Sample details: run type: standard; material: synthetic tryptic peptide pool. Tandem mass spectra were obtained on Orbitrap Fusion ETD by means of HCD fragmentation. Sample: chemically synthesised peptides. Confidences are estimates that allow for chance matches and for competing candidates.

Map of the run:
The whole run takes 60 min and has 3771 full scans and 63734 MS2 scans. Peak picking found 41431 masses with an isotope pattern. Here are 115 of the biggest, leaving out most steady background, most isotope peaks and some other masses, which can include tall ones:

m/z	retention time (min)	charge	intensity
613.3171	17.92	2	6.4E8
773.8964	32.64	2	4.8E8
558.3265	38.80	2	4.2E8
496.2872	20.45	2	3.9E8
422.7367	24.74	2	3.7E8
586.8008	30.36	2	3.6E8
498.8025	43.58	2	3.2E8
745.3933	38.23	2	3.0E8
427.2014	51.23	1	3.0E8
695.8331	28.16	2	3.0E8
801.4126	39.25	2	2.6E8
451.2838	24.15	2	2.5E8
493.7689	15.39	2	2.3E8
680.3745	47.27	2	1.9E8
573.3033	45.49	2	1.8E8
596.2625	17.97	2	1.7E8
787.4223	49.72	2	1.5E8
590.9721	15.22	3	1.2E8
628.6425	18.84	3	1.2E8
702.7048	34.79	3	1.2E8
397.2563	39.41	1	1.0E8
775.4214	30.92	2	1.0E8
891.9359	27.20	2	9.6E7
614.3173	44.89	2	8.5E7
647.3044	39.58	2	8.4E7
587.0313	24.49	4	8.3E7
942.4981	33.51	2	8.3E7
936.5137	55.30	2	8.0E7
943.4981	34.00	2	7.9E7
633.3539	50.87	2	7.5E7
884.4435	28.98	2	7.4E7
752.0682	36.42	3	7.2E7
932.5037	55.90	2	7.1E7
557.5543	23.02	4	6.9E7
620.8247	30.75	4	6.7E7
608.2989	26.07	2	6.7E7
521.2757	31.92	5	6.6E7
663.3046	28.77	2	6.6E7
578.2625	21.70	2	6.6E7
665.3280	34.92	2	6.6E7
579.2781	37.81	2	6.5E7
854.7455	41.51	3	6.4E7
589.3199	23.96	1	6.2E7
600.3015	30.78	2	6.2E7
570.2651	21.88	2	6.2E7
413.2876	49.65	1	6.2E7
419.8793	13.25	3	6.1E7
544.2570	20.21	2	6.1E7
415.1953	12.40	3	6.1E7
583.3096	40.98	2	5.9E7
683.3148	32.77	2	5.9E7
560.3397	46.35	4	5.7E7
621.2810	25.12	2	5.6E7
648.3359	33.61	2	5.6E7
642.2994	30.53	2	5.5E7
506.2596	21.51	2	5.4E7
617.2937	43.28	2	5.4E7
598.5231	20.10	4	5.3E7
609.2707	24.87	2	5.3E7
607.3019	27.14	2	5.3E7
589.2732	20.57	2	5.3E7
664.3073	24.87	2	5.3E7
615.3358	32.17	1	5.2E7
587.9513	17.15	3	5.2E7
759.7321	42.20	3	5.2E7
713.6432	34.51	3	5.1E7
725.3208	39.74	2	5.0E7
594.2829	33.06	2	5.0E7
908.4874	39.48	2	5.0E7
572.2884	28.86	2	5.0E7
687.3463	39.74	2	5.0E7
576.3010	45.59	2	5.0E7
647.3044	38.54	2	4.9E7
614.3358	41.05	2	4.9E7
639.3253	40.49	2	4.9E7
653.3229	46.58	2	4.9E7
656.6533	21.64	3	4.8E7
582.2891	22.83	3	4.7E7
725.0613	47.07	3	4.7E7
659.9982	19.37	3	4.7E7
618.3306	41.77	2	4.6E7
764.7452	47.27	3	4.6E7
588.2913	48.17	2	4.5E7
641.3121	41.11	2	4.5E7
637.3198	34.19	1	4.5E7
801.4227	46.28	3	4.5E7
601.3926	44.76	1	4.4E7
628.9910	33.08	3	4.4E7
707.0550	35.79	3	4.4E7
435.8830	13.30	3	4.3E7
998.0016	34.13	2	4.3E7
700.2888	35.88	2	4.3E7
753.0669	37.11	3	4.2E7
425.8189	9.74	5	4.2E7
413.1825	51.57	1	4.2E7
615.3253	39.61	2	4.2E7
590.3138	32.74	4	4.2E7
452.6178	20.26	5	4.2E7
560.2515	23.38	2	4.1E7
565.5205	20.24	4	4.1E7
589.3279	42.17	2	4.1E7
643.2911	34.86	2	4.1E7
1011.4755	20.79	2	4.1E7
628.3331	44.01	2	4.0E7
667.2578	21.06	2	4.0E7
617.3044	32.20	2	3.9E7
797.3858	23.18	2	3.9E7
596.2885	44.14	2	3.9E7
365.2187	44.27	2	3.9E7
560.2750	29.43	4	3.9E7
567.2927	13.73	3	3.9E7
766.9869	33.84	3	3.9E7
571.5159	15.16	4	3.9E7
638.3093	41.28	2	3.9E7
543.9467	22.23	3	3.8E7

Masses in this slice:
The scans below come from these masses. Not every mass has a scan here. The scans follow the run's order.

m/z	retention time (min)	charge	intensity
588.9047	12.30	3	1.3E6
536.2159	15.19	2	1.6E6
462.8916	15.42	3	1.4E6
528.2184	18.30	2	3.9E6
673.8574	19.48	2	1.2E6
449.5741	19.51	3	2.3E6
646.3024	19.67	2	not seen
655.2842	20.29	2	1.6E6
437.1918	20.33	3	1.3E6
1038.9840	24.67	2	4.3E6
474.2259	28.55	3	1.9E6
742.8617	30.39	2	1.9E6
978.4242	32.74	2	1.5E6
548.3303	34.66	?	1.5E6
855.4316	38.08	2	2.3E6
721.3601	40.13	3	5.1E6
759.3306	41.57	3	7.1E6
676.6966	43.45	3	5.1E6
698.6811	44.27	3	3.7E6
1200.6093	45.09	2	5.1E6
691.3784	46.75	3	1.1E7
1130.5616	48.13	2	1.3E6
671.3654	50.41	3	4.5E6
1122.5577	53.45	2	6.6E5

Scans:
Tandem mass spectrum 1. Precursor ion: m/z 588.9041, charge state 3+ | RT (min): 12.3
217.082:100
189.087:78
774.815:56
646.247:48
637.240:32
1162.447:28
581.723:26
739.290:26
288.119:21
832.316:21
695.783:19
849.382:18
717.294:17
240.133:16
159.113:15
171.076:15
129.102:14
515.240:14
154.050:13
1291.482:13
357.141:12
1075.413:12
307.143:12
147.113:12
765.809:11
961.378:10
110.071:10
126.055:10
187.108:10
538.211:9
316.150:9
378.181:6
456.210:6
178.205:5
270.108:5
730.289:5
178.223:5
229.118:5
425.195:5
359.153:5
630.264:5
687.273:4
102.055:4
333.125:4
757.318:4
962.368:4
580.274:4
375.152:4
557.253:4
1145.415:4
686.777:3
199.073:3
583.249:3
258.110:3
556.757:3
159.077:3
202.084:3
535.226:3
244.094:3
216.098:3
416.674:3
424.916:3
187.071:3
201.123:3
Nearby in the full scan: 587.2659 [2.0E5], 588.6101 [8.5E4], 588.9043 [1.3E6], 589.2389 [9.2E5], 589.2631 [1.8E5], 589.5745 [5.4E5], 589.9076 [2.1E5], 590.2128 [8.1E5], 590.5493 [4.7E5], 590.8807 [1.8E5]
Peptide matches: {"SEASVESNEDSDHAC[+57.0215]K": "99%"}
Peak labels: 102.055 -> immonium E, 110.071 -> immonium H, 129.102 -> y1-H2O, 147.113 -> y1, 159.077 -> int AS, 159.113 -> int SV-CO, 187.108 -> int SV, 189.087 -> a2, 199.073 -> b2-H2O, 201.123 -> int VE-CO, 202.084 -> int SN, 216.098 -> int NE-CO, 217.082 -> b2, 229.118 -> int VE, 244.094 -> int NE, 270.108 -> b3-H2O, 288.119 -> b3, 307.143 -> y2, 316.150 -> int SVE, 357.141 -> b4-H2O, 359.153 -> y6²⁺, 375.152 -> b4, 378.181 -> y3, 416.674 -> y7²⁺, 456.210 -> b5-H2O, 515.240 -> y4, 538.211 -> y9²⁺, 581.723 -> y10²⁺, 630.264 -> y5, 637.240 -> y11-H2O²⁺, 646.247 -> y11²⁺, 686.777 -> y12-H2O²⁺, 687.273 -> y12-NH3²⁺, 695.783 -> y12²⁺, 717.294 -> y6, 730.289 -> y13-H2O²⁺, 739.290 -> y13²⁺, 765.809 -> y14-H2O²⁺, 774.815 -> y14²⁺, 832.316 -> y7, 961.378 -> y8, 962.368 -> y8 isotope, 1075.413 -> y9, 1145.415 -> y10-NH3, 1162.447 -> y10, 1291.482 -> y11

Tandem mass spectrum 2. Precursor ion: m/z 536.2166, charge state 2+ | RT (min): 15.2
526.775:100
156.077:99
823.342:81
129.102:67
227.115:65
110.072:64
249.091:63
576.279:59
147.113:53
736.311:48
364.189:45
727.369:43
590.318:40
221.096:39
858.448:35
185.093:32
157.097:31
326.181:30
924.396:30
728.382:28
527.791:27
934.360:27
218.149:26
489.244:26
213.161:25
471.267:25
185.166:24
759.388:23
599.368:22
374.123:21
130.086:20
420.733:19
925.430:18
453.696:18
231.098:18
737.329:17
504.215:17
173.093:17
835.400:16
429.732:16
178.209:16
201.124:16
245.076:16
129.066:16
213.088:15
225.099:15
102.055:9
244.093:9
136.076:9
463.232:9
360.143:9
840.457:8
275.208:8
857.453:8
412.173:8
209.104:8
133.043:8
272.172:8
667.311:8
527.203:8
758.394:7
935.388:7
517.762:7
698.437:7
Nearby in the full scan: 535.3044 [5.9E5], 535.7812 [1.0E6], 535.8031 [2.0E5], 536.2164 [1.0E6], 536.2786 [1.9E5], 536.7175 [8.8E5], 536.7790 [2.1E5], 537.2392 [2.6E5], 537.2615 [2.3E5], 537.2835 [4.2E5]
Peptide matches: {"M[+15.9949]TSC[+57.0215]SYVAH": "99%"}
Peak labels: 110.072 -> immonium H, 133.043 -> immonium C(cam), 136.076 -> immonium Y, 156.077 -> y1, 185.093 -> b2-CH4SO, 209.104 -> y2-H2O, 221.096 -> a2, 227.115 -> y2, 249.091 -> b2, 326.181 -> y3, 412.173 -> y7²⁺, 453.696 -> y8-H2O²⁺, 489.244 -> y4, 504.215 -> p-CH4SO²⁺, 576.279 -> y5, 736.311 -> y6, 823.342 -> y7, 924.396 -> y8

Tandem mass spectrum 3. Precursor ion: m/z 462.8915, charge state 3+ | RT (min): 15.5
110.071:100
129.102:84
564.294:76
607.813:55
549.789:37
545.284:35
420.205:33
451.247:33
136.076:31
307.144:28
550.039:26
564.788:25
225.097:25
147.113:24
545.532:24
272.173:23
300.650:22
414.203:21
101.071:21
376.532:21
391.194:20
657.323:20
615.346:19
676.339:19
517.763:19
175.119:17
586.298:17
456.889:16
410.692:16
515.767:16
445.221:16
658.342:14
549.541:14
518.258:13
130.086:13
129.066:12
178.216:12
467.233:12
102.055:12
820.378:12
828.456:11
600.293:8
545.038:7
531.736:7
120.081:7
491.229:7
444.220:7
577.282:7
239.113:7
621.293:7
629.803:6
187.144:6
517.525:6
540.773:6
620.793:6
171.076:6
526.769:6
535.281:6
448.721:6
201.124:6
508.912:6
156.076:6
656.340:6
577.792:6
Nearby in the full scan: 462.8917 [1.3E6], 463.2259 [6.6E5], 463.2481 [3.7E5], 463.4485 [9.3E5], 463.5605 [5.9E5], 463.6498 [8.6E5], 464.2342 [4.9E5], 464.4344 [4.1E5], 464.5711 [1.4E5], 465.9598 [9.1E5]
Peptide matches: {"GASHTLYGHGVC[+57.0215]K": "99%"}
Peak labels: 101.071 -> a2, 110.071 -> immonium H, 129.066 -> b2, 129.102 -> y1-H2O, 130.086 -> y1-NH3, 136.076 -> immonium Y, 147.113 -> y1, 300.650 -> y5²⁺, 307.144 -> y2, 391.194 -> y10³⁺, 410.692 -> y7²⁺, 420.205 -> y11³⁺, 445.221 -> y4-H2O, 456.889 -> p-H2O³⁺, 467.233 -> y8²⁺, 491.229 -> b10²⁺, 517.763 -> y9²⁺, 518.258 -> y9²⁺ isotope, 540.773 -> b11²⁺, 577.282 -> y10-H2O²⁺, 577.792 -> y10-H2O²⁺ isotope, 586.298 -> y10²⁺, 600.293 -> y5, 620.793 -> b12²⁺, 621.293 -> y11-NH3²⁺, 629.803 -> y11²⁺, 657.323 -> y6, 820.378 -> y7

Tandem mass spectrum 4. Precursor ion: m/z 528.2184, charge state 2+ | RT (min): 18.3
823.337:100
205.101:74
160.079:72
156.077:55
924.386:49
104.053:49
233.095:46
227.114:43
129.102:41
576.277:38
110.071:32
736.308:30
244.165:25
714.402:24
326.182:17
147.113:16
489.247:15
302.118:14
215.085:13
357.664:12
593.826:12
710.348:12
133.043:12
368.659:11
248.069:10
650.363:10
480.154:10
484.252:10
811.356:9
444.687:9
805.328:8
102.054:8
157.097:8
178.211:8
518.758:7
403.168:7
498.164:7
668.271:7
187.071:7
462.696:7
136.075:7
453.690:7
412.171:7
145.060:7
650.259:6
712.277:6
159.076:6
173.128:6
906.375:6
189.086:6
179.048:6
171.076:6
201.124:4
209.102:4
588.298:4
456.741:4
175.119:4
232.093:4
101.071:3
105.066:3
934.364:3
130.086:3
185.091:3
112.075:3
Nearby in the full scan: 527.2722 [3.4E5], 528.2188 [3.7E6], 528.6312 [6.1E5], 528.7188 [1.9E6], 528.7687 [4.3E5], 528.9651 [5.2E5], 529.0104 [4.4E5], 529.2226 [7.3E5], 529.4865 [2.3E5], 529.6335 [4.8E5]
Compared with scan 2, this peptide measures about 16.00 Da lighter. The peaks in common include scan 2's y2, y3, y4, y5, y6, y7, y7²⁺ and y8. Moved by the same mass: that scan's b2 to 233.095.
Peptide matches: {"MTSC[+57.0215]SYVAH": "99%"}
Peak labels: 104.053 -> immonium M, 110.071 -> immonium H, 133.043 -> immonium C(cam), 136.075 -> immonium Y, 156.077 -> y1, 171.076 -> int TS-H2O, 189.086 -> int TS, 205.101 -> a2, 209.102 -> y2-H2O, 215.085 -> b2-H2O, 227.114 -> y2, 233.095 -> b2, 248.069 -> int SC[+57.0215], 302.118 -> b3-H2O, 326.182 -> y3, 368.659 -> y6²⁺, 403.168 -> y7-H2O²⁺, 412.171 -> y7²⁺, 453.690 -> y8-H2O²⁺, 462.696 -> y8²⁺, 480.154 -> b4, 489.247 -> y4, 498.164 -> int SC[+57.0215]SY, 576.277 -> y5, 736.308 -> y6, 805.328 -> y7-H2O, 823.337 -> y7, 906.375 -> y8-H2O, 924.386 -> y8

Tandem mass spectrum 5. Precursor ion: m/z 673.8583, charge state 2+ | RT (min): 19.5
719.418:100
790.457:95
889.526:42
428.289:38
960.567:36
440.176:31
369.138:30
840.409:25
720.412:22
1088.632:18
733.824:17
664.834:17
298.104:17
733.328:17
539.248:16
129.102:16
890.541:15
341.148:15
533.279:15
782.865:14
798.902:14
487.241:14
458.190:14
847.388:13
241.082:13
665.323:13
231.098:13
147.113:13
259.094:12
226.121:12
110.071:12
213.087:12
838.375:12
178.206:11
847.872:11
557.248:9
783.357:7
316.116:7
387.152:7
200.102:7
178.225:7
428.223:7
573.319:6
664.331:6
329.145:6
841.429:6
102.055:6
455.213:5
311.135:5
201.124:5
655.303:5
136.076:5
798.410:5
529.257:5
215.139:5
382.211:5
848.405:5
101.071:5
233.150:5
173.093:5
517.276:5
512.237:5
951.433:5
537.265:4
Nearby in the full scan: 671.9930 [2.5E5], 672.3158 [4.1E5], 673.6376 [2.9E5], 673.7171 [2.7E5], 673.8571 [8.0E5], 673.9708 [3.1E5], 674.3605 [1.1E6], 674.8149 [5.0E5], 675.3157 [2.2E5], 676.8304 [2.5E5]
Peptide matches: {"EEGAAVAPGHPLAK": "99%"}
Peak labels: 102.055 -> a1, 110.071 -> immonium H, 129.102 -> y1-H2O, 147.113 -> y1, 200.102 -> int GAA, 201.124 -> y2-NH3, 226.121 -> int APG, 231.098 -> a2, 241.082 -> b2-H2O, 259.094 -> b2, 298.104 -> b3-H2O, 316.116 -> b3, 329.145 -> int EGAA, 369.138 -> b4-H2O, 387.152 -> b4, 428.289 -> y4, 440.176 -> b5-H2O, 458.190 -> b5, 529.257 -> a6, 539.248 -> b6-H2O, 557.248 -> b6, 573.319 -> int PGHPLA, 719.418 -> y7, 720.412 -> y7 isotope, 790.457 -> y8, 889.526 -> y9, 890.541 -> y9 isotope, 960.567 -> y10, 1088.632 -> y12

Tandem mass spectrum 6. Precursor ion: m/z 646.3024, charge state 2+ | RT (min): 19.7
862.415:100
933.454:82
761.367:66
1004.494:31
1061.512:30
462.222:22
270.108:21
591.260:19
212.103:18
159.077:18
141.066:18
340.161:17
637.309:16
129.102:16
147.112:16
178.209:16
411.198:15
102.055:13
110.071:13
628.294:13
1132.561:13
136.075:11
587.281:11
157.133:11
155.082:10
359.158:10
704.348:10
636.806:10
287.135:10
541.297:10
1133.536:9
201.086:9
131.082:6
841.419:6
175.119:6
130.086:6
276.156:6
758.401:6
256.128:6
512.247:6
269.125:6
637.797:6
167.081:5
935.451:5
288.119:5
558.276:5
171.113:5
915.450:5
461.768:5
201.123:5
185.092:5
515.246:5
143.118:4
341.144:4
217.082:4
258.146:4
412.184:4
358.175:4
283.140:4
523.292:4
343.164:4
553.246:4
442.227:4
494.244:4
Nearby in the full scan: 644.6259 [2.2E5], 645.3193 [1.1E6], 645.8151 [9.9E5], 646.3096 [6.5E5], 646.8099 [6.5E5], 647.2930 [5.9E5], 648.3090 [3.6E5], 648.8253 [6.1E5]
Peptide matches: {"GTEAATGLEGEEK": "99%"}
Peak labels: 102.055 -> immonium E, 129.102 -> y1-H2O, 130.086 -> y1-NH3, 131.082 -> a2, 141.066 -> b2-H2O, 143.118 -> int GL-CO, 147.112 -> y1, 159.077 -> b2, 171.113 -> int GL, 201.086 -> int EA, 258.146 -> y2-H2O, 270.108 -> b3-H2O, 276.156 -> y2, 288.119 -> b3, 341.144 -> b4-H2O, 359.158 -> b4, 412.184 -> b5-H2O, 462.222 -> y4, 494.244 -> y10-NH3²⁺, 591.260 -> y5, 637.309 -> p-H2O²⁺, 637.797 -> p-NH3²⁺, 704.348 -> y6, 761.367 -> y7, 862.415 -> y8, 915.450 -> y9-H2O, 933.454 -> y9, 1004.494 -> y10, 1133.536 -> y11

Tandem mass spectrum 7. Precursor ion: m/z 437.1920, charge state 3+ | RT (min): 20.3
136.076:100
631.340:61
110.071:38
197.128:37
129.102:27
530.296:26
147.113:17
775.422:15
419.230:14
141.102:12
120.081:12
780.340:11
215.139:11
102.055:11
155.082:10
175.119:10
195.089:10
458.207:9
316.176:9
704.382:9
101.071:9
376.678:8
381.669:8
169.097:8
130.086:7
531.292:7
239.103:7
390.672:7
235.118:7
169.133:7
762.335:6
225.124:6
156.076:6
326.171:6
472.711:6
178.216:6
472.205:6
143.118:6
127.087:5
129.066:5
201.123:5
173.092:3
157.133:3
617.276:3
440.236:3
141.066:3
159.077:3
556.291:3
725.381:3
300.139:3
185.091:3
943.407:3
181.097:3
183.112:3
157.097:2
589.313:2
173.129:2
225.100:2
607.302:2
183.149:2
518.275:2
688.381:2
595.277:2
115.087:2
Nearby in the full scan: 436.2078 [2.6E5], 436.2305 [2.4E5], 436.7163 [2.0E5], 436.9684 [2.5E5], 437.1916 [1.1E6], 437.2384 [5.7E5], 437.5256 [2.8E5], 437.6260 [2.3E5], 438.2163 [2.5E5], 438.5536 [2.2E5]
Peptide matches: {"GHPHTSYYQYG": "55%"}
Peak labels: 101.071 -> immonium Q, 110.071 -> immonium H, 136.076 -> immonium Y, 195.089 -> b2, 239.103 -> y2, 300.139 -> b6-H2O²⁺, 381.669 -> b7-H2O²⁺, 390.672 -> b7²⁺, 472.205 -> b8²⁺, 472.711 -> b8²⁺ isotope, 617.276 -> b6, 762.335 -> b7-H2O, 780.340 -> b7, 943.407 -> b8

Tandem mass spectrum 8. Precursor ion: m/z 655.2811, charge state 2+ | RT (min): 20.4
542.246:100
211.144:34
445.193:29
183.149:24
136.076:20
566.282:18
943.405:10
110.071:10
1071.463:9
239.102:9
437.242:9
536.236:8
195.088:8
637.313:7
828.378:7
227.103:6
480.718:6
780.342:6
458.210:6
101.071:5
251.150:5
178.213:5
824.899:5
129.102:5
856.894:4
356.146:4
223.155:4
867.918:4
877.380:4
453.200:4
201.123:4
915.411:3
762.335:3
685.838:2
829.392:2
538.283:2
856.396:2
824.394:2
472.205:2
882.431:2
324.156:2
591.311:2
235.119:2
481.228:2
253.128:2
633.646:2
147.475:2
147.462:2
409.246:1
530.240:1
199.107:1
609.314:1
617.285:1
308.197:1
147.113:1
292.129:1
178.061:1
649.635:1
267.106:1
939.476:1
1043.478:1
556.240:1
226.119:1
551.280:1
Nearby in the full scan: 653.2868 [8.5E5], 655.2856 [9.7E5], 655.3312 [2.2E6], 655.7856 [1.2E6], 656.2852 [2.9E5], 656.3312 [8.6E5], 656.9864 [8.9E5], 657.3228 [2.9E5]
Peptide matches: {"GHPHTSYYQYG": "90%"}
Peak labels: 101.071 -> immonium Q, 110.071 -> immonium H, 136.076 -> immonium Y, 195.088 -> b2, 239.102 -> y2, 472.205 -> b8²⁺, 536.236 -> b9²⁺, 617.285 -> b6, 762.335 -> b7-H2O, 780.342 -> b7, 915.411 -> a8, 943.405 -> b8, 1043.478 -> a9, 1071.463 -> b9

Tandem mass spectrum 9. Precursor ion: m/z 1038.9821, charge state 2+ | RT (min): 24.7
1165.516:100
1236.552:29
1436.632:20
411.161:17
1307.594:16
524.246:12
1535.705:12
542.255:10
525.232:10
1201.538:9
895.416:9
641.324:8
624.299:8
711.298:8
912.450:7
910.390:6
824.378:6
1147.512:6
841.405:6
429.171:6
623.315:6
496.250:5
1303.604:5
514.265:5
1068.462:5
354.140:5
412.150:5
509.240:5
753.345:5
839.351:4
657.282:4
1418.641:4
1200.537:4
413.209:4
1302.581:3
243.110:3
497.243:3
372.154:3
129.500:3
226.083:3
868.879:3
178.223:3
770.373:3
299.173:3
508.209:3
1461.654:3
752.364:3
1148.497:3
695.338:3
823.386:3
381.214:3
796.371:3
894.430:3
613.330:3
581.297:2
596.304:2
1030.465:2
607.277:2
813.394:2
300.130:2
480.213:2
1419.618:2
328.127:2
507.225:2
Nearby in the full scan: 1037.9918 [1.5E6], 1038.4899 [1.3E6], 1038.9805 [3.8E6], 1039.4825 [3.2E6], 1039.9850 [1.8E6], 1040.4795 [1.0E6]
Peptide matches: {"ENQGLVEAAPGTAQSDTTC[+57.0215]K": "99%"}
Peak labels: 226.083 -> b2-H2O, 243.110 -> int NQ, 299.173 -> int QGL, 300.130 -> int NQG, 354.140 -> b3-H2O, 372.154 -> b3, 411.161 -> b4-H2O, 412.150 -> b4-NH3, 413.209 -> int NQGL, 429.171 -> b4, 509.240 -> y4, 514.265 -> a5, 524.246 -> b5-H2O, 525.232 -> b5-NH3, 542.255 -> b5, 613.330 -> a6, 623.315 -> b6-H2O, 624.299 -> b6-NH3, 641.324 -> b6, 711.298 -> y6, 752.364 -> b7-H2O, 753.345 -> b7-NH3, 770.373 -> b7, 823.386 -> b8-H2O, 824.378 -> b8-NH3, 839.351 -> y7, 841.405 -> b8, 894.430 -> b9-H2O, 895.416 -> b9-NH3, 910.390 -> y8, 912.450 -> b9, 1030.465 -> p-NH3²⁺, 1068.462 -> y10, 1147.512 -> y11-H2O, 1148.497 -> y11-NH3, 1165.516 -> y11, 1236.552 -> y12, 1307.594 -> y13, 1418.641 -> y14-H2O, 1419.618 -> y14-NH3, 1436.632 -> y14, 1535.705 -> y15

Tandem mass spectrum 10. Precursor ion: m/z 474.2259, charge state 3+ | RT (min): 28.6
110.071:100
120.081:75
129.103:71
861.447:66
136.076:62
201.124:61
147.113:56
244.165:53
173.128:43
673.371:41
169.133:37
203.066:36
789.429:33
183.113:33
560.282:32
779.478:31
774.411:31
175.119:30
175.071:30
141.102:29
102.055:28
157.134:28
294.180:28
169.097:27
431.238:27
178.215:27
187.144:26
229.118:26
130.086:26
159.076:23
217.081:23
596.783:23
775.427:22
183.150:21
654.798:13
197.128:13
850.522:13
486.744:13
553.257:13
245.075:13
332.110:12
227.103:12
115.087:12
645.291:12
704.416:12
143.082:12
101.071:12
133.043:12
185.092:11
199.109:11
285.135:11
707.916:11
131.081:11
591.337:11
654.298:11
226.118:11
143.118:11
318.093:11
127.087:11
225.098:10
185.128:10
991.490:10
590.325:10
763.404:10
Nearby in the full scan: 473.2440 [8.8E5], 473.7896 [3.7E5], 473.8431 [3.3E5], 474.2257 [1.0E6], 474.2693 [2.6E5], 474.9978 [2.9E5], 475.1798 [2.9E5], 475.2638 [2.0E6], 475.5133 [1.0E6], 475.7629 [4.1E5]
Peptide matches: {"LDSDESTLEHFK": "99%"}
Peak labels: 102.055 -> immonium E, 110.071 -> immonium H, 120.081 -> immonium F, 129.103 -> y1-H2O, 130.086 -> y1-NH3, 147.113 -> y1, 201.124 -> a2, 229.118 -> b2, 294.180 -> y2, 318.093 -> int DSD, 332.110 -> int SDE, 431.238 -> y3, 486.744 -> y8-H2O²⁺, 553.257 -> y9²⁺, 560.282 -> y4, 596.783 -> y10²⁺, 645.291 -> y11-H2O²⁺, 654.298 -> y11²⁺, 654.798 -> y11²⁺ isotope, 673.371 -> y5, 774.411 -> y6, 775.427 -> y6 isotope, 861.447 -> y7

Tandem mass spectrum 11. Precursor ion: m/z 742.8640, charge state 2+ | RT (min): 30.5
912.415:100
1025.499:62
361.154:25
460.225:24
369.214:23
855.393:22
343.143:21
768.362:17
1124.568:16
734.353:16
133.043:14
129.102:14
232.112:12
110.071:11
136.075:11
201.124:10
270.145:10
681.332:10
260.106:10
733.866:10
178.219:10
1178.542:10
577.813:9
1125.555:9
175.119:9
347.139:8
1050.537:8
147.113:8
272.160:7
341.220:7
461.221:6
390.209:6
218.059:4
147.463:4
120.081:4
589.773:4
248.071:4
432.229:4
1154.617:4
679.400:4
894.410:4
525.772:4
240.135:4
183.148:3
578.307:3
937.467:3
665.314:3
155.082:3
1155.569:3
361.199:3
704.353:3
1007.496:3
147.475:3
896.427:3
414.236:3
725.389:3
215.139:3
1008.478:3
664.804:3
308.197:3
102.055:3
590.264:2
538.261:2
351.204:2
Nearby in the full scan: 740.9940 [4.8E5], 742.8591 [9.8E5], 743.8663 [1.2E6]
Peptide matches: {"LSC[+57.0215]VIGSSGSFSQR": "99%"}
Peak labels: 120.081 -> immonium F, 133.043 -> immonium C(cam), 175.119 -> y1, 201.124 -> b2, 232.112 -> int C[+57.0215]V-CO, 248.071 -> int SC[+57.0215], 260.106 -> int C[+57.0215]V, 343.143 -> b3-H2O, 347.139 -> int SC[+57.0215]V, 361.154 -> b3, 390.209 -> y3, 432.229 -> a4, 460.225 -> b4, 461.221 -> b4 isotope, 681.332 -> y6, 734.353 -> p-NH3²⁺, 768.362 -> y7, 855.393 -> y8, 894.410 -> y9-H2O, 912.415 -> y9, 1007.496 -> y10-H2O, 1008.478 -> y10-NH3, 1025.499 -> y10, 1124.568 -> y11, 1125.555 -> y11 isotope

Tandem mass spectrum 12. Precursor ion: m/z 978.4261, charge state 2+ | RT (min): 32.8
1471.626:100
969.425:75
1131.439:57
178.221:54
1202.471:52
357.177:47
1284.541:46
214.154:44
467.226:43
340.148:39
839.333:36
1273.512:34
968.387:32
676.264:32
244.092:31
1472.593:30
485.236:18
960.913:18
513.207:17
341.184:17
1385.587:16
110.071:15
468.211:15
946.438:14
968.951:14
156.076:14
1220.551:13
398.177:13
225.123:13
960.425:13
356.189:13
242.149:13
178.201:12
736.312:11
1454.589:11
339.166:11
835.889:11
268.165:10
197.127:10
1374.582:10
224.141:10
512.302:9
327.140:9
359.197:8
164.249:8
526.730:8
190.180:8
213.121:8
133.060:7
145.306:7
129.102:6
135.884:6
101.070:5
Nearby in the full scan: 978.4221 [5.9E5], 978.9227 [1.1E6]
Peptide matches: {"QLDQPTAAYEYYDAGNH": "99%"}
Peak labels: 101.070 -> a1, 110.071 -> immonium H, 156.076 -> y1, 214.154 -> a2, 224.141 -> b2-H2O, 225.123 -> b2-NH3, 242.149 -> b2, 244.092 -> int DQ, 327.140 -> y3, 339.166 -> b3-H2O, 340.148 -> b3-NH3, 341.184 -> int PTAA, 357.177 -> b3, 398.177 -> y4, 467.226 -> b4-H2O, 468.211 -> b4-NH3, 485.236 -> b4, 513.207 -> y5, 676.264 -> y6, 736.312 -> y13²⁺, 839.333 -> y7, 968.387 -> y8, 969.425 -> p-H2O²⁺, 1131.439 -> y9, 1202.471 -> y10, 1273.512 -> y11, 1374.582 -> y12, 1454.589 -> y13-NH3, 1471.626 -> y13

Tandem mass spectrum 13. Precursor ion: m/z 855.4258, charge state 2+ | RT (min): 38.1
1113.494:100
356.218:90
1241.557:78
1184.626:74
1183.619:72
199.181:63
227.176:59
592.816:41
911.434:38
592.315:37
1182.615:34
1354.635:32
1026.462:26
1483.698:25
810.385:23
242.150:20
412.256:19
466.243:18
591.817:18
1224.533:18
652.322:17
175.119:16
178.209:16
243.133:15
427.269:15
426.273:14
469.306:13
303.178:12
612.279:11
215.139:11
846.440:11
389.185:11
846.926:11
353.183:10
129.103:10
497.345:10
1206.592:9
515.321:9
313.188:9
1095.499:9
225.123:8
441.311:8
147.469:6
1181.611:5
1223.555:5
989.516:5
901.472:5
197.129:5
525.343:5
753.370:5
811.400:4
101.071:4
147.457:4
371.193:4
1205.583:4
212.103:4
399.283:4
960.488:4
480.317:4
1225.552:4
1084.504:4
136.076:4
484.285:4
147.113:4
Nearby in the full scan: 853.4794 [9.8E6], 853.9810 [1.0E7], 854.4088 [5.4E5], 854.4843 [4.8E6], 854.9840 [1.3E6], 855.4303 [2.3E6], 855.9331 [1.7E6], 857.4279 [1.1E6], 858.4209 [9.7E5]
Peptide matches: {"LIEIQSDTGTWYQR": "99%"}
Peak labels: 101.071 -> immonium Q, 136.076 -> immonium Y, 175.119 -> y1, 199.181 -> a2, 215.139 -> int IE-CO, 225.123 -> int IE-H2O, 227.176 -> b2, 242.150 -> int IQ, 243.133 -> int IE, 303.178 -> y2, 353.183 -> int EIQ-H2O, 356.218 -> b3, 371.193 -> int EIQ, 441.311 -> a4, 466.243 -> y3, 469.306 -> b4, 484.285 -> int IEIQ, 612.279 -> y10-H2O²⁺, 652.322 -> y4, 753.370 -> y5, 810.385 -> y6, 811.400 -> y6 isotope, 846.440 -> p-H2O²⁺, 846.926 -> p-NH3²⁺, 911.434 -> y7, 1026.462 -> y8, 1095.499 -> y9-H2O, 1113.494 -> y9, 1223.555 -> y10-H2O, 1224.533 -> y10-NH3, 1225.552 -> y10-NH3 isotope, 1241.557 -> y10, 1354.635 -> y11, 1483.698 -> y12

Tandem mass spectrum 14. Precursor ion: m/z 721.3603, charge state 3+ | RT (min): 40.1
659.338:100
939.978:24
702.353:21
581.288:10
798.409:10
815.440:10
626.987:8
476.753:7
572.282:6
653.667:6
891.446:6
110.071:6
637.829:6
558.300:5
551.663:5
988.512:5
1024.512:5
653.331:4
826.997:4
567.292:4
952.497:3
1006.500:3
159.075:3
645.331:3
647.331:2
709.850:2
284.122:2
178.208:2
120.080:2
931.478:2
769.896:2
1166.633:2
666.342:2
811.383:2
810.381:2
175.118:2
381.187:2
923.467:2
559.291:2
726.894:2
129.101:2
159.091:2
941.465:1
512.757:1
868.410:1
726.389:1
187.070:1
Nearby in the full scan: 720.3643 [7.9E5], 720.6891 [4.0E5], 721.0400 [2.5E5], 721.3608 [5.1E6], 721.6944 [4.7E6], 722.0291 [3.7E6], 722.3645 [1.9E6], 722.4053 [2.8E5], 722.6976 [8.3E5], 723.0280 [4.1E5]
Peptide matches: {"DAPPWGSGVELTHLGSPSAQR": "99%"}
Peak labels: 110.071 -> immonium H, 159.075 -> a2, 159.091 -> immonium W, 175.118 -> y1, 187.070 -> b2, 284.122 -> b3, 381.187 -> b4, 476.753 -> y9²⁺, 558.300 -> y5, 626.987 -> y18³⁺, 645.331 -> y6, 659.338 -> y19³⁺, 702.353 -> y7, 726.389 -> y14²⁺, 769.896 -> y15²⁺, 798.409 -> y16²⁺, 815.440 -> y8, 891.446 -> y17²⁺, 931.478 -> y18-NH3²⁺, 939.978 -> y18²⁺, 952.497 -> y9, 988.512 -> y19²⁺, 1166.633 -> y11

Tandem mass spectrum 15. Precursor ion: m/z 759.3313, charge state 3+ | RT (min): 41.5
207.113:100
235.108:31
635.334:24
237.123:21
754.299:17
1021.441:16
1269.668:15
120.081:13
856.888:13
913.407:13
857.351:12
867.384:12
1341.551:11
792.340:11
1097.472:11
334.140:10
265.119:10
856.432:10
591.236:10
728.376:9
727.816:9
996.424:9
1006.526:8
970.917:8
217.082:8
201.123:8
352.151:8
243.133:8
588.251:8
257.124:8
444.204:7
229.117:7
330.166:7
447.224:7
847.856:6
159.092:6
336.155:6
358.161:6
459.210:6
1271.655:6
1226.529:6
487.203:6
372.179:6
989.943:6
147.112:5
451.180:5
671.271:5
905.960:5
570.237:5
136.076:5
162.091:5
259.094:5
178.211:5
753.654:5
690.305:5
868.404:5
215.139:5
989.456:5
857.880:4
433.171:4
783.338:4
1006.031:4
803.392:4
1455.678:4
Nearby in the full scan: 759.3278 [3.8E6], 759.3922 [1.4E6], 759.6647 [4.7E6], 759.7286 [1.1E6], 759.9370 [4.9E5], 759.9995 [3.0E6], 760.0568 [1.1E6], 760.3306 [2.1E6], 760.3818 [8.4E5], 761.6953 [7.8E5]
Peptide matches: {"SFTDLEELDETELYM[+15.9949]C[+57.0215]HK": "99%"}
Peak labels: 120.081 -> immonium F, 136.076 -> immonium Y, 147.112 -> y1, 201.123 -> int DL-CO, 207.113 -> a2, 215.139 -> int LE-CO, 217.082 -> int TD, 229.117 -> int DL, 235.108 -> b2, 243.133 -> int LE, 259.094 -> int EE, 330.166 -> int TDL, 336.155 -> b3, 358.161 -> int DLE, 372.179 -> int LEE, 433.171 -> b4-H2O, 444.204 -> y3, 451.180 -> b4, 459.210 -> int TDLE, 487.203 -> int DLEE, 591.236 -> y4, 671.271 -> y10²⁺, 690.305 -> y5-CH4SO, 727.816 -> y11²⁺, 753.654 -> p-NH3³⁺, 754.299 -> y5, 783.338 -> y12-H2O²⁺, 792.340 -> y12²⁺, 803.392 -> y6-CH4SO, 847.856 -> y13-H2O²⁺, 867.384 -> y6, 913.407 -> y14²⁺, 970.917 -> y15²⁺, 996.424 -> y7, 1021.441 -> y16²⁺, 1097.472 -> y8, 1226.529 -> y9, 1341.551 -> y10

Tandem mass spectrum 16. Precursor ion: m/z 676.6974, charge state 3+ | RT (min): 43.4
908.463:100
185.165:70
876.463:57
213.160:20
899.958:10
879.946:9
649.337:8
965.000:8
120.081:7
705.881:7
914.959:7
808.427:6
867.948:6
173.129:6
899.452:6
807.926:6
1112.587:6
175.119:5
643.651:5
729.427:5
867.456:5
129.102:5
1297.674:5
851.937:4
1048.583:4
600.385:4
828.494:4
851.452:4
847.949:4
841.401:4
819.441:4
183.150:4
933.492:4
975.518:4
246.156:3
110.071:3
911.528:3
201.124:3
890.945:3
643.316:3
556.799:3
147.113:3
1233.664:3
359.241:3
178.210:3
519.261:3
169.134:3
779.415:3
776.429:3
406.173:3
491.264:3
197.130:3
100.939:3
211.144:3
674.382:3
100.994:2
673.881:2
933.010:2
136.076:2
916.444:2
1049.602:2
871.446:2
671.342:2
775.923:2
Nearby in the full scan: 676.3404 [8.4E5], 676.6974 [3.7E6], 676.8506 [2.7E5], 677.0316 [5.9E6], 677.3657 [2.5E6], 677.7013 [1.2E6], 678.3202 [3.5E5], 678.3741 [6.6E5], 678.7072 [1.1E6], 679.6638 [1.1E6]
Peptide matches: {"VIGGSGFLGQHM[+15.9949]VEQLLAR": "99%"}
Peak labels: 110.071 -> immonium H, 120.081 -> immonium F, 175.119 -> y1, 185.165 -> a2, 213.160 -> b2, 246.156 -> y2, 359.241 -> y3, 556.799 -> y9²⁺, 600.385 -> y5, 649.337 -> y11²⁺, 673.881 -> y12-CH4SO²⁺, 674.382 -> y12-CH4SO²⁺ isotope, 705.881 -> y12²⁺, 729.427 -> y6, 775.923 -> y14-CH4SO²⁺, 776.429 -> y14-CH4SO²⁺ isotope, 779.415 -> y13²⁺, 807.926 -> y14²⁺, 808.427 -> y14²⁺ isotope, 828.494 -> y7, 847.949 -> y16-CH4SO²⁺, 871.446 -> y16-NH3²⁺, 876.463 -> y17-CH4SO²⁺, 879.946 -> y16²⁺, 899.958 -> y17-NH3²⁺, 908.463 -> y17²⁺, 911.528 -> y8-CH4SO, 933.010 -> y18-CH4SO²⁺, 965.000 -> y18²⁺, 1048.583 -> y9-CH4SO, 1049.602 -> y9-CH4SO isotope, 1112.587 -> y9, 1233.664 -> y11-CH4SO, 1297.674 -> y11

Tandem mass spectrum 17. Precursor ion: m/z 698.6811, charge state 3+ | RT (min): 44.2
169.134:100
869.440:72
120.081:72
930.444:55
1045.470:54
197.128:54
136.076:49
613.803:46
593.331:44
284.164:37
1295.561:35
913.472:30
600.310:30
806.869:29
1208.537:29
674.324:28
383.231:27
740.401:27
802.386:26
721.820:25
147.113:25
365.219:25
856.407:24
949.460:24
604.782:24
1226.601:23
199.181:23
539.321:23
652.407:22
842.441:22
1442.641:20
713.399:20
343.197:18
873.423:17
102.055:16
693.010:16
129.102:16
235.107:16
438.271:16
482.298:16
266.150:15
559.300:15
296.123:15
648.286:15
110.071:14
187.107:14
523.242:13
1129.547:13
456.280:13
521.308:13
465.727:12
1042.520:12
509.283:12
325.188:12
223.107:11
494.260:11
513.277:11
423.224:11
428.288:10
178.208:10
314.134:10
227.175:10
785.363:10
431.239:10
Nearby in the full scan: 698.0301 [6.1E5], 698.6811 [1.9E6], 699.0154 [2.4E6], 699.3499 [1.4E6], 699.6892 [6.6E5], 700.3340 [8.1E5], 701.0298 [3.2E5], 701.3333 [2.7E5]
Peptide matches: {"PVSVVGIFSYDGAQDQFHK": "99%"}
Peak labels: 110.071 -> immonium H, 120.081 -> immonium F, 129.102 -> y1-H2O, 136.076 -> immonium Y, 147.113 -> y1, 169.134 -> a2, 187.107 -> int VS, 197.128 -> b2, 235.107 -> int FS, 266.150 -> b3-H2O, 284.164 -> b3, 343.197 -> int SVVG, 365.219 -> b4-H2O, 383.231 -> b4, 431.239 -> y3, 465.727 -> y8²⁺, 482.298 -> b5, 521.308 -> b6-H2O, 523.242 -> y9²⁺, 539.321 -> b6, 559.300 -> y4, 648.286 -> y11²⁺, 652.407 -> b7, 674.324 -> y5, 693.010 -> p-NH3³⁺, 721.820 -> y12²⁺, 785.363 -> y6-NH3, 802.386 -> y6, 806.869 -> y14²⁺, 856.407 -> y15²⁺, 873.423 -> y7, 930.444 -> y8, 949.460 -> y17²⁺, 1045.470 -> y9, 1208.537 -> y10, 1295.561 -> y11, 1442.641 -> y12

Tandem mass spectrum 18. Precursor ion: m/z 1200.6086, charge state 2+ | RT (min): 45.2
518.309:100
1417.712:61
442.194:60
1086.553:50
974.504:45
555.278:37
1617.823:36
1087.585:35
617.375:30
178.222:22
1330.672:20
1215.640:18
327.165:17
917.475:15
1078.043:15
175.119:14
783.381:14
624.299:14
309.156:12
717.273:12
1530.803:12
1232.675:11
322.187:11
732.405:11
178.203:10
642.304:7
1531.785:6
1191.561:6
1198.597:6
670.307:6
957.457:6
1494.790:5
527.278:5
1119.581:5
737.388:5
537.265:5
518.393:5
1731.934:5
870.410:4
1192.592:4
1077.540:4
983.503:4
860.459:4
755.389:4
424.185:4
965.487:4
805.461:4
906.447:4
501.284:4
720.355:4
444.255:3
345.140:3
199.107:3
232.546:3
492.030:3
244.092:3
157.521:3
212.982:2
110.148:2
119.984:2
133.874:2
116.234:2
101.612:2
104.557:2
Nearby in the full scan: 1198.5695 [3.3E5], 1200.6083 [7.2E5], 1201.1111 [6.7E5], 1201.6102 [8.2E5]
Peptide matches: {"VEPTQDISISDQLGGQDVPVFR": "99%"}
Peak labels: 175.119 -> y1, 199.107 -> int PT, 244.092 -> int QD, 309.156 -> int PTQ-H2O, 322.187 -> y2, 327.165 -> int PTQ, 345.140 -> int TQD, 442.194 -> int PTQD, 501.284 -> y4-NH3, 518.309 -> y4, 527.278 -> a5, 537.265 -> b5-H2O, 555.278 -> b5, 617.375 -> y5, 642.304 -> a6, 670.307 -> b6, 732.405 -> y6, 755.389 -> a7, 783.381 -> b7, 860.459 -> y7, 870.410 -> b8, 917.475 -> y8, 965.487 -> b9-H2O, 974.504 -> y9, 983.503 -> b9, 1077.540 -> y20-H2O²⁺, 1078.043 -> y20-NH3²⁺, 1086.553 -> y20²⁺, 1087.585 -> y10, 1215.640 -> y11, 1330.672 -> y12, 1417.712 -> y13, 1530.803 -> y14, 1531.785 -> y14 isotope, 1617.823 -> y15

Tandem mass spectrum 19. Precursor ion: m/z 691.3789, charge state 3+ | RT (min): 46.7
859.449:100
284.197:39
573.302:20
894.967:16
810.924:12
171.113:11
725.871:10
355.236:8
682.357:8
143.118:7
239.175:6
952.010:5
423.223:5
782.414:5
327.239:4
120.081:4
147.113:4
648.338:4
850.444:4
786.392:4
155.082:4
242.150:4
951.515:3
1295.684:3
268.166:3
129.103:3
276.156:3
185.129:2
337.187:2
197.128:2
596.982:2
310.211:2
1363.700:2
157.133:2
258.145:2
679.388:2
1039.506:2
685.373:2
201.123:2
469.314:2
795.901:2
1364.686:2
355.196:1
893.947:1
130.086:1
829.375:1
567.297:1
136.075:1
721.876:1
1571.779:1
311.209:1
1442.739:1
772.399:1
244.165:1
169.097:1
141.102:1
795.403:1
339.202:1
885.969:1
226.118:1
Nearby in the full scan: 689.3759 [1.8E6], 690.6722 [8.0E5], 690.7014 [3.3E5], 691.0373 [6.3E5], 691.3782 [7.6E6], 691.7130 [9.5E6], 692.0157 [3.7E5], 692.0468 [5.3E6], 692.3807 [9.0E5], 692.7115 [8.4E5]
Peptide matches: {"GAKPKLMSAISKTFC[+57.0215]PAHK": "90%"}
Peak labels: 129.103 -> y1-H2O, 130.086 -> y1-NH3, 147.113 -> y1, 157.133 -> int AI-CO, 169.097 -> b4-NH3²⁺, 185.129 -> int AI, 201.123 -> int IS, 795.901 -> y14²⁺, 810.924 -> b15²⁺, 850.444 -> b16-H2O²⁺, 859.449 -> b16²⁺, 885.969 -> b17-H2O²⁺, 894.967 -> b17²⁺

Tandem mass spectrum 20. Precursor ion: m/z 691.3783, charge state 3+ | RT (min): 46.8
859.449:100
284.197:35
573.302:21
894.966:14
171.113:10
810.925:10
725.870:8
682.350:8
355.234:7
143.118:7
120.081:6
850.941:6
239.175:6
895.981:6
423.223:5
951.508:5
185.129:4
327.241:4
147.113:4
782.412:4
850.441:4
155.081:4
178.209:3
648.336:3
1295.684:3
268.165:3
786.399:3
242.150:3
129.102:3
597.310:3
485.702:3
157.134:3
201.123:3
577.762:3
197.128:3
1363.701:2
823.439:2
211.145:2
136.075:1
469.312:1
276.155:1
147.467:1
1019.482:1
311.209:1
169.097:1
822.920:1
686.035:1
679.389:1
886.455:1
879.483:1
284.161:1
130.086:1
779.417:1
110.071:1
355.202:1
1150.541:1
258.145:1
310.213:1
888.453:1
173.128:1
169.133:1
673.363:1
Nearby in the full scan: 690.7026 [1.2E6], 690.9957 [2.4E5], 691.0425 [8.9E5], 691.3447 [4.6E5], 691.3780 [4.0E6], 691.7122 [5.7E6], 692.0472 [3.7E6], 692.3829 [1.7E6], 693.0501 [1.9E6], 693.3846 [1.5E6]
The same precursor as scan 19 and at about the same time. Recurring here: scan 19's b15²⁺, b16²⁺, b17²⁺ and y1.
Peptide matches: {"GAKPKLMSAISKTFC[+57.0215]PAHK": "60%"}
Peak labels: 110.071 -> immonium H, 120.081 -> b3-H2O²⁺, 129.102 -> y1-H2O, 130.086 -> y1-NH3, 147.113 -> y1, 157.134 -> int AI-CO, 169.097 -> b4-NH3²⁺, 173.128 -> int IS-CO, 185.129 -> int AI, 201.123 -> int IS, 284.161 -> y2, 355.202 -> y3, 810.925 -> b15²⁺, 850.441 -> b16-H2O²⁺, 850.941 -> b16-NH3²⁺, 859.449 -> b16²⁺, 886.455 -> b17-NH3²⁺, 894.966 -> b17²⁺

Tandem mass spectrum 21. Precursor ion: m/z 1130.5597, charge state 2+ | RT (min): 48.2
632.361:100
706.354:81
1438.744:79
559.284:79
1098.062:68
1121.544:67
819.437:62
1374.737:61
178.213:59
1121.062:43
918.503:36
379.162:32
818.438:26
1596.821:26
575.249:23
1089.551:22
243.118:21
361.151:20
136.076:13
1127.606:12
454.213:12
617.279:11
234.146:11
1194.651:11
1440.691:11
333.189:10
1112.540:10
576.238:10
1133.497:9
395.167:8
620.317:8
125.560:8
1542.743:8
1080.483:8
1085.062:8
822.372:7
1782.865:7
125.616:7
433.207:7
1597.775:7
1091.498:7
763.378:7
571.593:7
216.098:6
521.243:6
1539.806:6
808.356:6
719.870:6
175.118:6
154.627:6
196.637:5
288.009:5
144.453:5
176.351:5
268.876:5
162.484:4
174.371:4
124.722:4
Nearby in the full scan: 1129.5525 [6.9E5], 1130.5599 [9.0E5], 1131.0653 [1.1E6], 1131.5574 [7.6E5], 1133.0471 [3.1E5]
Peptide matches: {"QSYVDAGTPM[+15.9949]YLVIFPEGTR": "90%"}
Peak labels: 136.076 -> immonium Y, 175.118 -> y1, 216.098 -> b2, 333.189 -> y3, 361.151 -> b3-H2O, 379.162 -> b3, 521.243 -> int PM[+15.9949]YL, 559.284 -> y5, 575.249 -> b5-H2O, 576.238 -> b5-NH3, 620.317 -> int PM[+15.9949]YLV, 706.354 -> y6, 719.870 -> y12²⁺, 819.437 -> y7, 822.372 -> b8, 918.503 -> y8, 1121.544 -> p-H2O²⁺, 1194.651 -> y10, 1374.737 -> y12-CH4SO, 1438.744 -> y12, 1539.806 -> y13, 1596.821 -> y14, 1782.865 -> y16

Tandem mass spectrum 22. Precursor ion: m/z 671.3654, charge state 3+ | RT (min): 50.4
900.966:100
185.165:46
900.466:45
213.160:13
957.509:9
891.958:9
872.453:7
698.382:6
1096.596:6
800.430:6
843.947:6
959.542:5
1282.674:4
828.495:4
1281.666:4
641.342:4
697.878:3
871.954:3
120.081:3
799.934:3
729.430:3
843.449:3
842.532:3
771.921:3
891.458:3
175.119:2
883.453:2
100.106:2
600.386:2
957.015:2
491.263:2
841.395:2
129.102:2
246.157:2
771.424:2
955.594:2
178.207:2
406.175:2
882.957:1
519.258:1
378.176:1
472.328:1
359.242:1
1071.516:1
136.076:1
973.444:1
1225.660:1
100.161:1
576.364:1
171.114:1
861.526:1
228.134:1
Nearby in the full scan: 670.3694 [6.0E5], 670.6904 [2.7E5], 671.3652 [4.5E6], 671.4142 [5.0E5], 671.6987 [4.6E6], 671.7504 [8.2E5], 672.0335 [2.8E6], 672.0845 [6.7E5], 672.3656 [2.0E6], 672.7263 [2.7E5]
Against scan 16, the neutral mass is about 16.00 Da lighter. Recurring here: that scan's b2, y1, y2, y3, y5, y6 and y7. Moved by the same mass, divided by the ion's charge: that scan's y9 to 1096.596, y11 to 1281.666, y11²⁺ to 641.342, y12²⁺ to 697.878, y13²⁺ to 771.424.
Peptide matches: {"VIGGSGFLGQHMVEQLLAR": "99%"}
Peak labels: 120.081 -> immonium F, 171.114 -> int IG, 175.119 -> y1, 185.165 -> a2, 213.160 -> b2, 228.134 -> int IGG, 246.157 -> y2, 359.242 -> y3, 472.328 -> y4, 600.386 -> y5, 641.342 -> y11²⁺, 697.878 -> y12²⁺, 729.430 -> y6, 771.424 -> y13²⁺, 771.921 -> y13²⁺ isotope, 799.934 -> y14²⁺, 800.430 -> y14²⁺ isotope, 828.495 -> y7, 843.449 -> y15²⁺, 843.947 -> y15²⁺ isotope, 871.954 -> y16²⁺, 891.458 -> y17-H2O²⁺, 891.958 -> y17-NH3²⁺, 900.466 -> y17²⁺, 957.015 -> y18²⁺, 959.542 -> y8, 1096.596 -> y9, 1281.666 -> y11, 1282.674 -> y11 isotope

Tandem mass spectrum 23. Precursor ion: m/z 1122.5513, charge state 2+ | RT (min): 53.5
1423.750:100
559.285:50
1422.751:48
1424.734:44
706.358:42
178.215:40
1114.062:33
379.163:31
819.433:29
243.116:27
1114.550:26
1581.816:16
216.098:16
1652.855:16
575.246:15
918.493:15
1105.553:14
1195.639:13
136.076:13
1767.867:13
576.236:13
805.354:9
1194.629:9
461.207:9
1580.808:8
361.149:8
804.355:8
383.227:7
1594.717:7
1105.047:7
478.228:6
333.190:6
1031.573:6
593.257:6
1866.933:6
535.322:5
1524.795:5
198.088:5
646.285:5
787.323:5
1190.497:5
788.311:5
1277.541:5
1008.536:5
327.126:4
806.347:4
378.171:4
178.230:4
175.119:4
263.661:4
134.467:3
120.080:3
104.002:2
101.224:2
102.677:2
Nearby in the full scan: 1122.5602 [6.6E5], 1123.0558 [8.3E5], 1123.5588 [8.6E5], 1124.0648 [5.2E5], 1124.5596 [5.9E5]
Against scan 21, this peptide measures about 16.02 Da lighter. Shared peaks include scan 21's b3, y1, y3, y5, y6, y7, y8 and y10. Shifted by that mass: scan 21's y12 to 1422.751, y14 to 1580.808.
Peptide matches: {"QSYVDAGTPMYLVIFPEGTR": "99%"}
Peak labels: 120.080 -> immonium F, 136.076 -> immonium Y, 175.119 -> y1, 198.088 -> b2-H2O, 216.098 -> b2, 333.190 -> y3, 361.149 -> b3-H2O, 378.171 -> int YVD, 379.163 -> b3, 461.207 -> b4-NH3, 478.228 -> b4, 559.285 -> y5, 575.246 -> b5-H2O, 576.236 -> b5-NH3, 593.257 -> b5, 646.285 -> b6-H2O, 706.358 -> y6, 804.355 -> b8-H2O, 805.354 -> b8-NH3, 806.347 -> b8-NH3 isotope, 819.433 -> y7, 918.493 -> y8, 1031.573 -> y9, 1114.062 -> p-NH3²⁺, 1114.550 -> p-NH3²⁺ isotope, 1194.629 -> y10, 1422.751 -> y12, 1580.808 -> y14

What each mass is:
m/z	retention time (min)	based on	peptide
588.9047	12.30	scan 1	SEASVESNEDSDHAC[+57.0215]K
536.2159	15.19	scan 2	M[+15.9949]TSC[+57.0215]SYVAH
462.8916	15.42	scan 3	GASHTLYGHGVC[+57.0215]K
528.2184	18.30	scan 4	MTSC[+57.0215]SYVAH
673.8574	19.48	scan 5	EEGAAVAPGHPLAK
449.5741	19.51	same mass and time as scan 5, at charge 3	EEGAAVAPGHPLAK
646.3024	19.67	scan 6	GTEAATGLEGEEK
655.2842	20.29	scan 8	GHPHTSYYQYG
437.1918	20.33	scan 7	GHPHTSYYQYG (uncertain)
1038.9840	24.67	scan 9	ENQGLVEAAPGTAQSDTTC[+57.0215]K
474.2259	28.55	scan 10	LDSDESTLEHFK
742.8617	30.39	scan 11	LSC[+57.0215]VIGSSGSFSQR
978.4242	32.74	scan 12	QLDQPTAAYEYYDAGNH
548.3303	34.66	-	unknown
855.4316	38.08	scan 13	LIEIQSDTGTWYQR
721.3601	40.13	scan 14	DAPPWGSGVELTHLGSPSAQR
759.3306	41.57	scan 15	SFTDLEELDETELYM[+15.9949]C[+57.0215]HK
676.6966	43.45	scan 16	VIGGSGFLGQHM[+15.9949]VEQLLAR
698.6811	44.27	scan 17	PVSVVGIFSYDGAQDQFHK
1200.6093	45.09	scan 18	VEPTQDISISDQLGGQDVPVFR
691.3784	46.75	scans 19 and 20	GAKPKLMSAISKTFC[+57.0215]PAHK
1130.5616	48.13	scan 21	QSYVDAGTPM[+15.9949]YLVIFPEGTR
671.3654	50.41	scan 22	VIGGSGFLGQHMVEQLLAR
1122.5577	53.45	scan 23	QSYVDAGTPMYLVIFPEGTR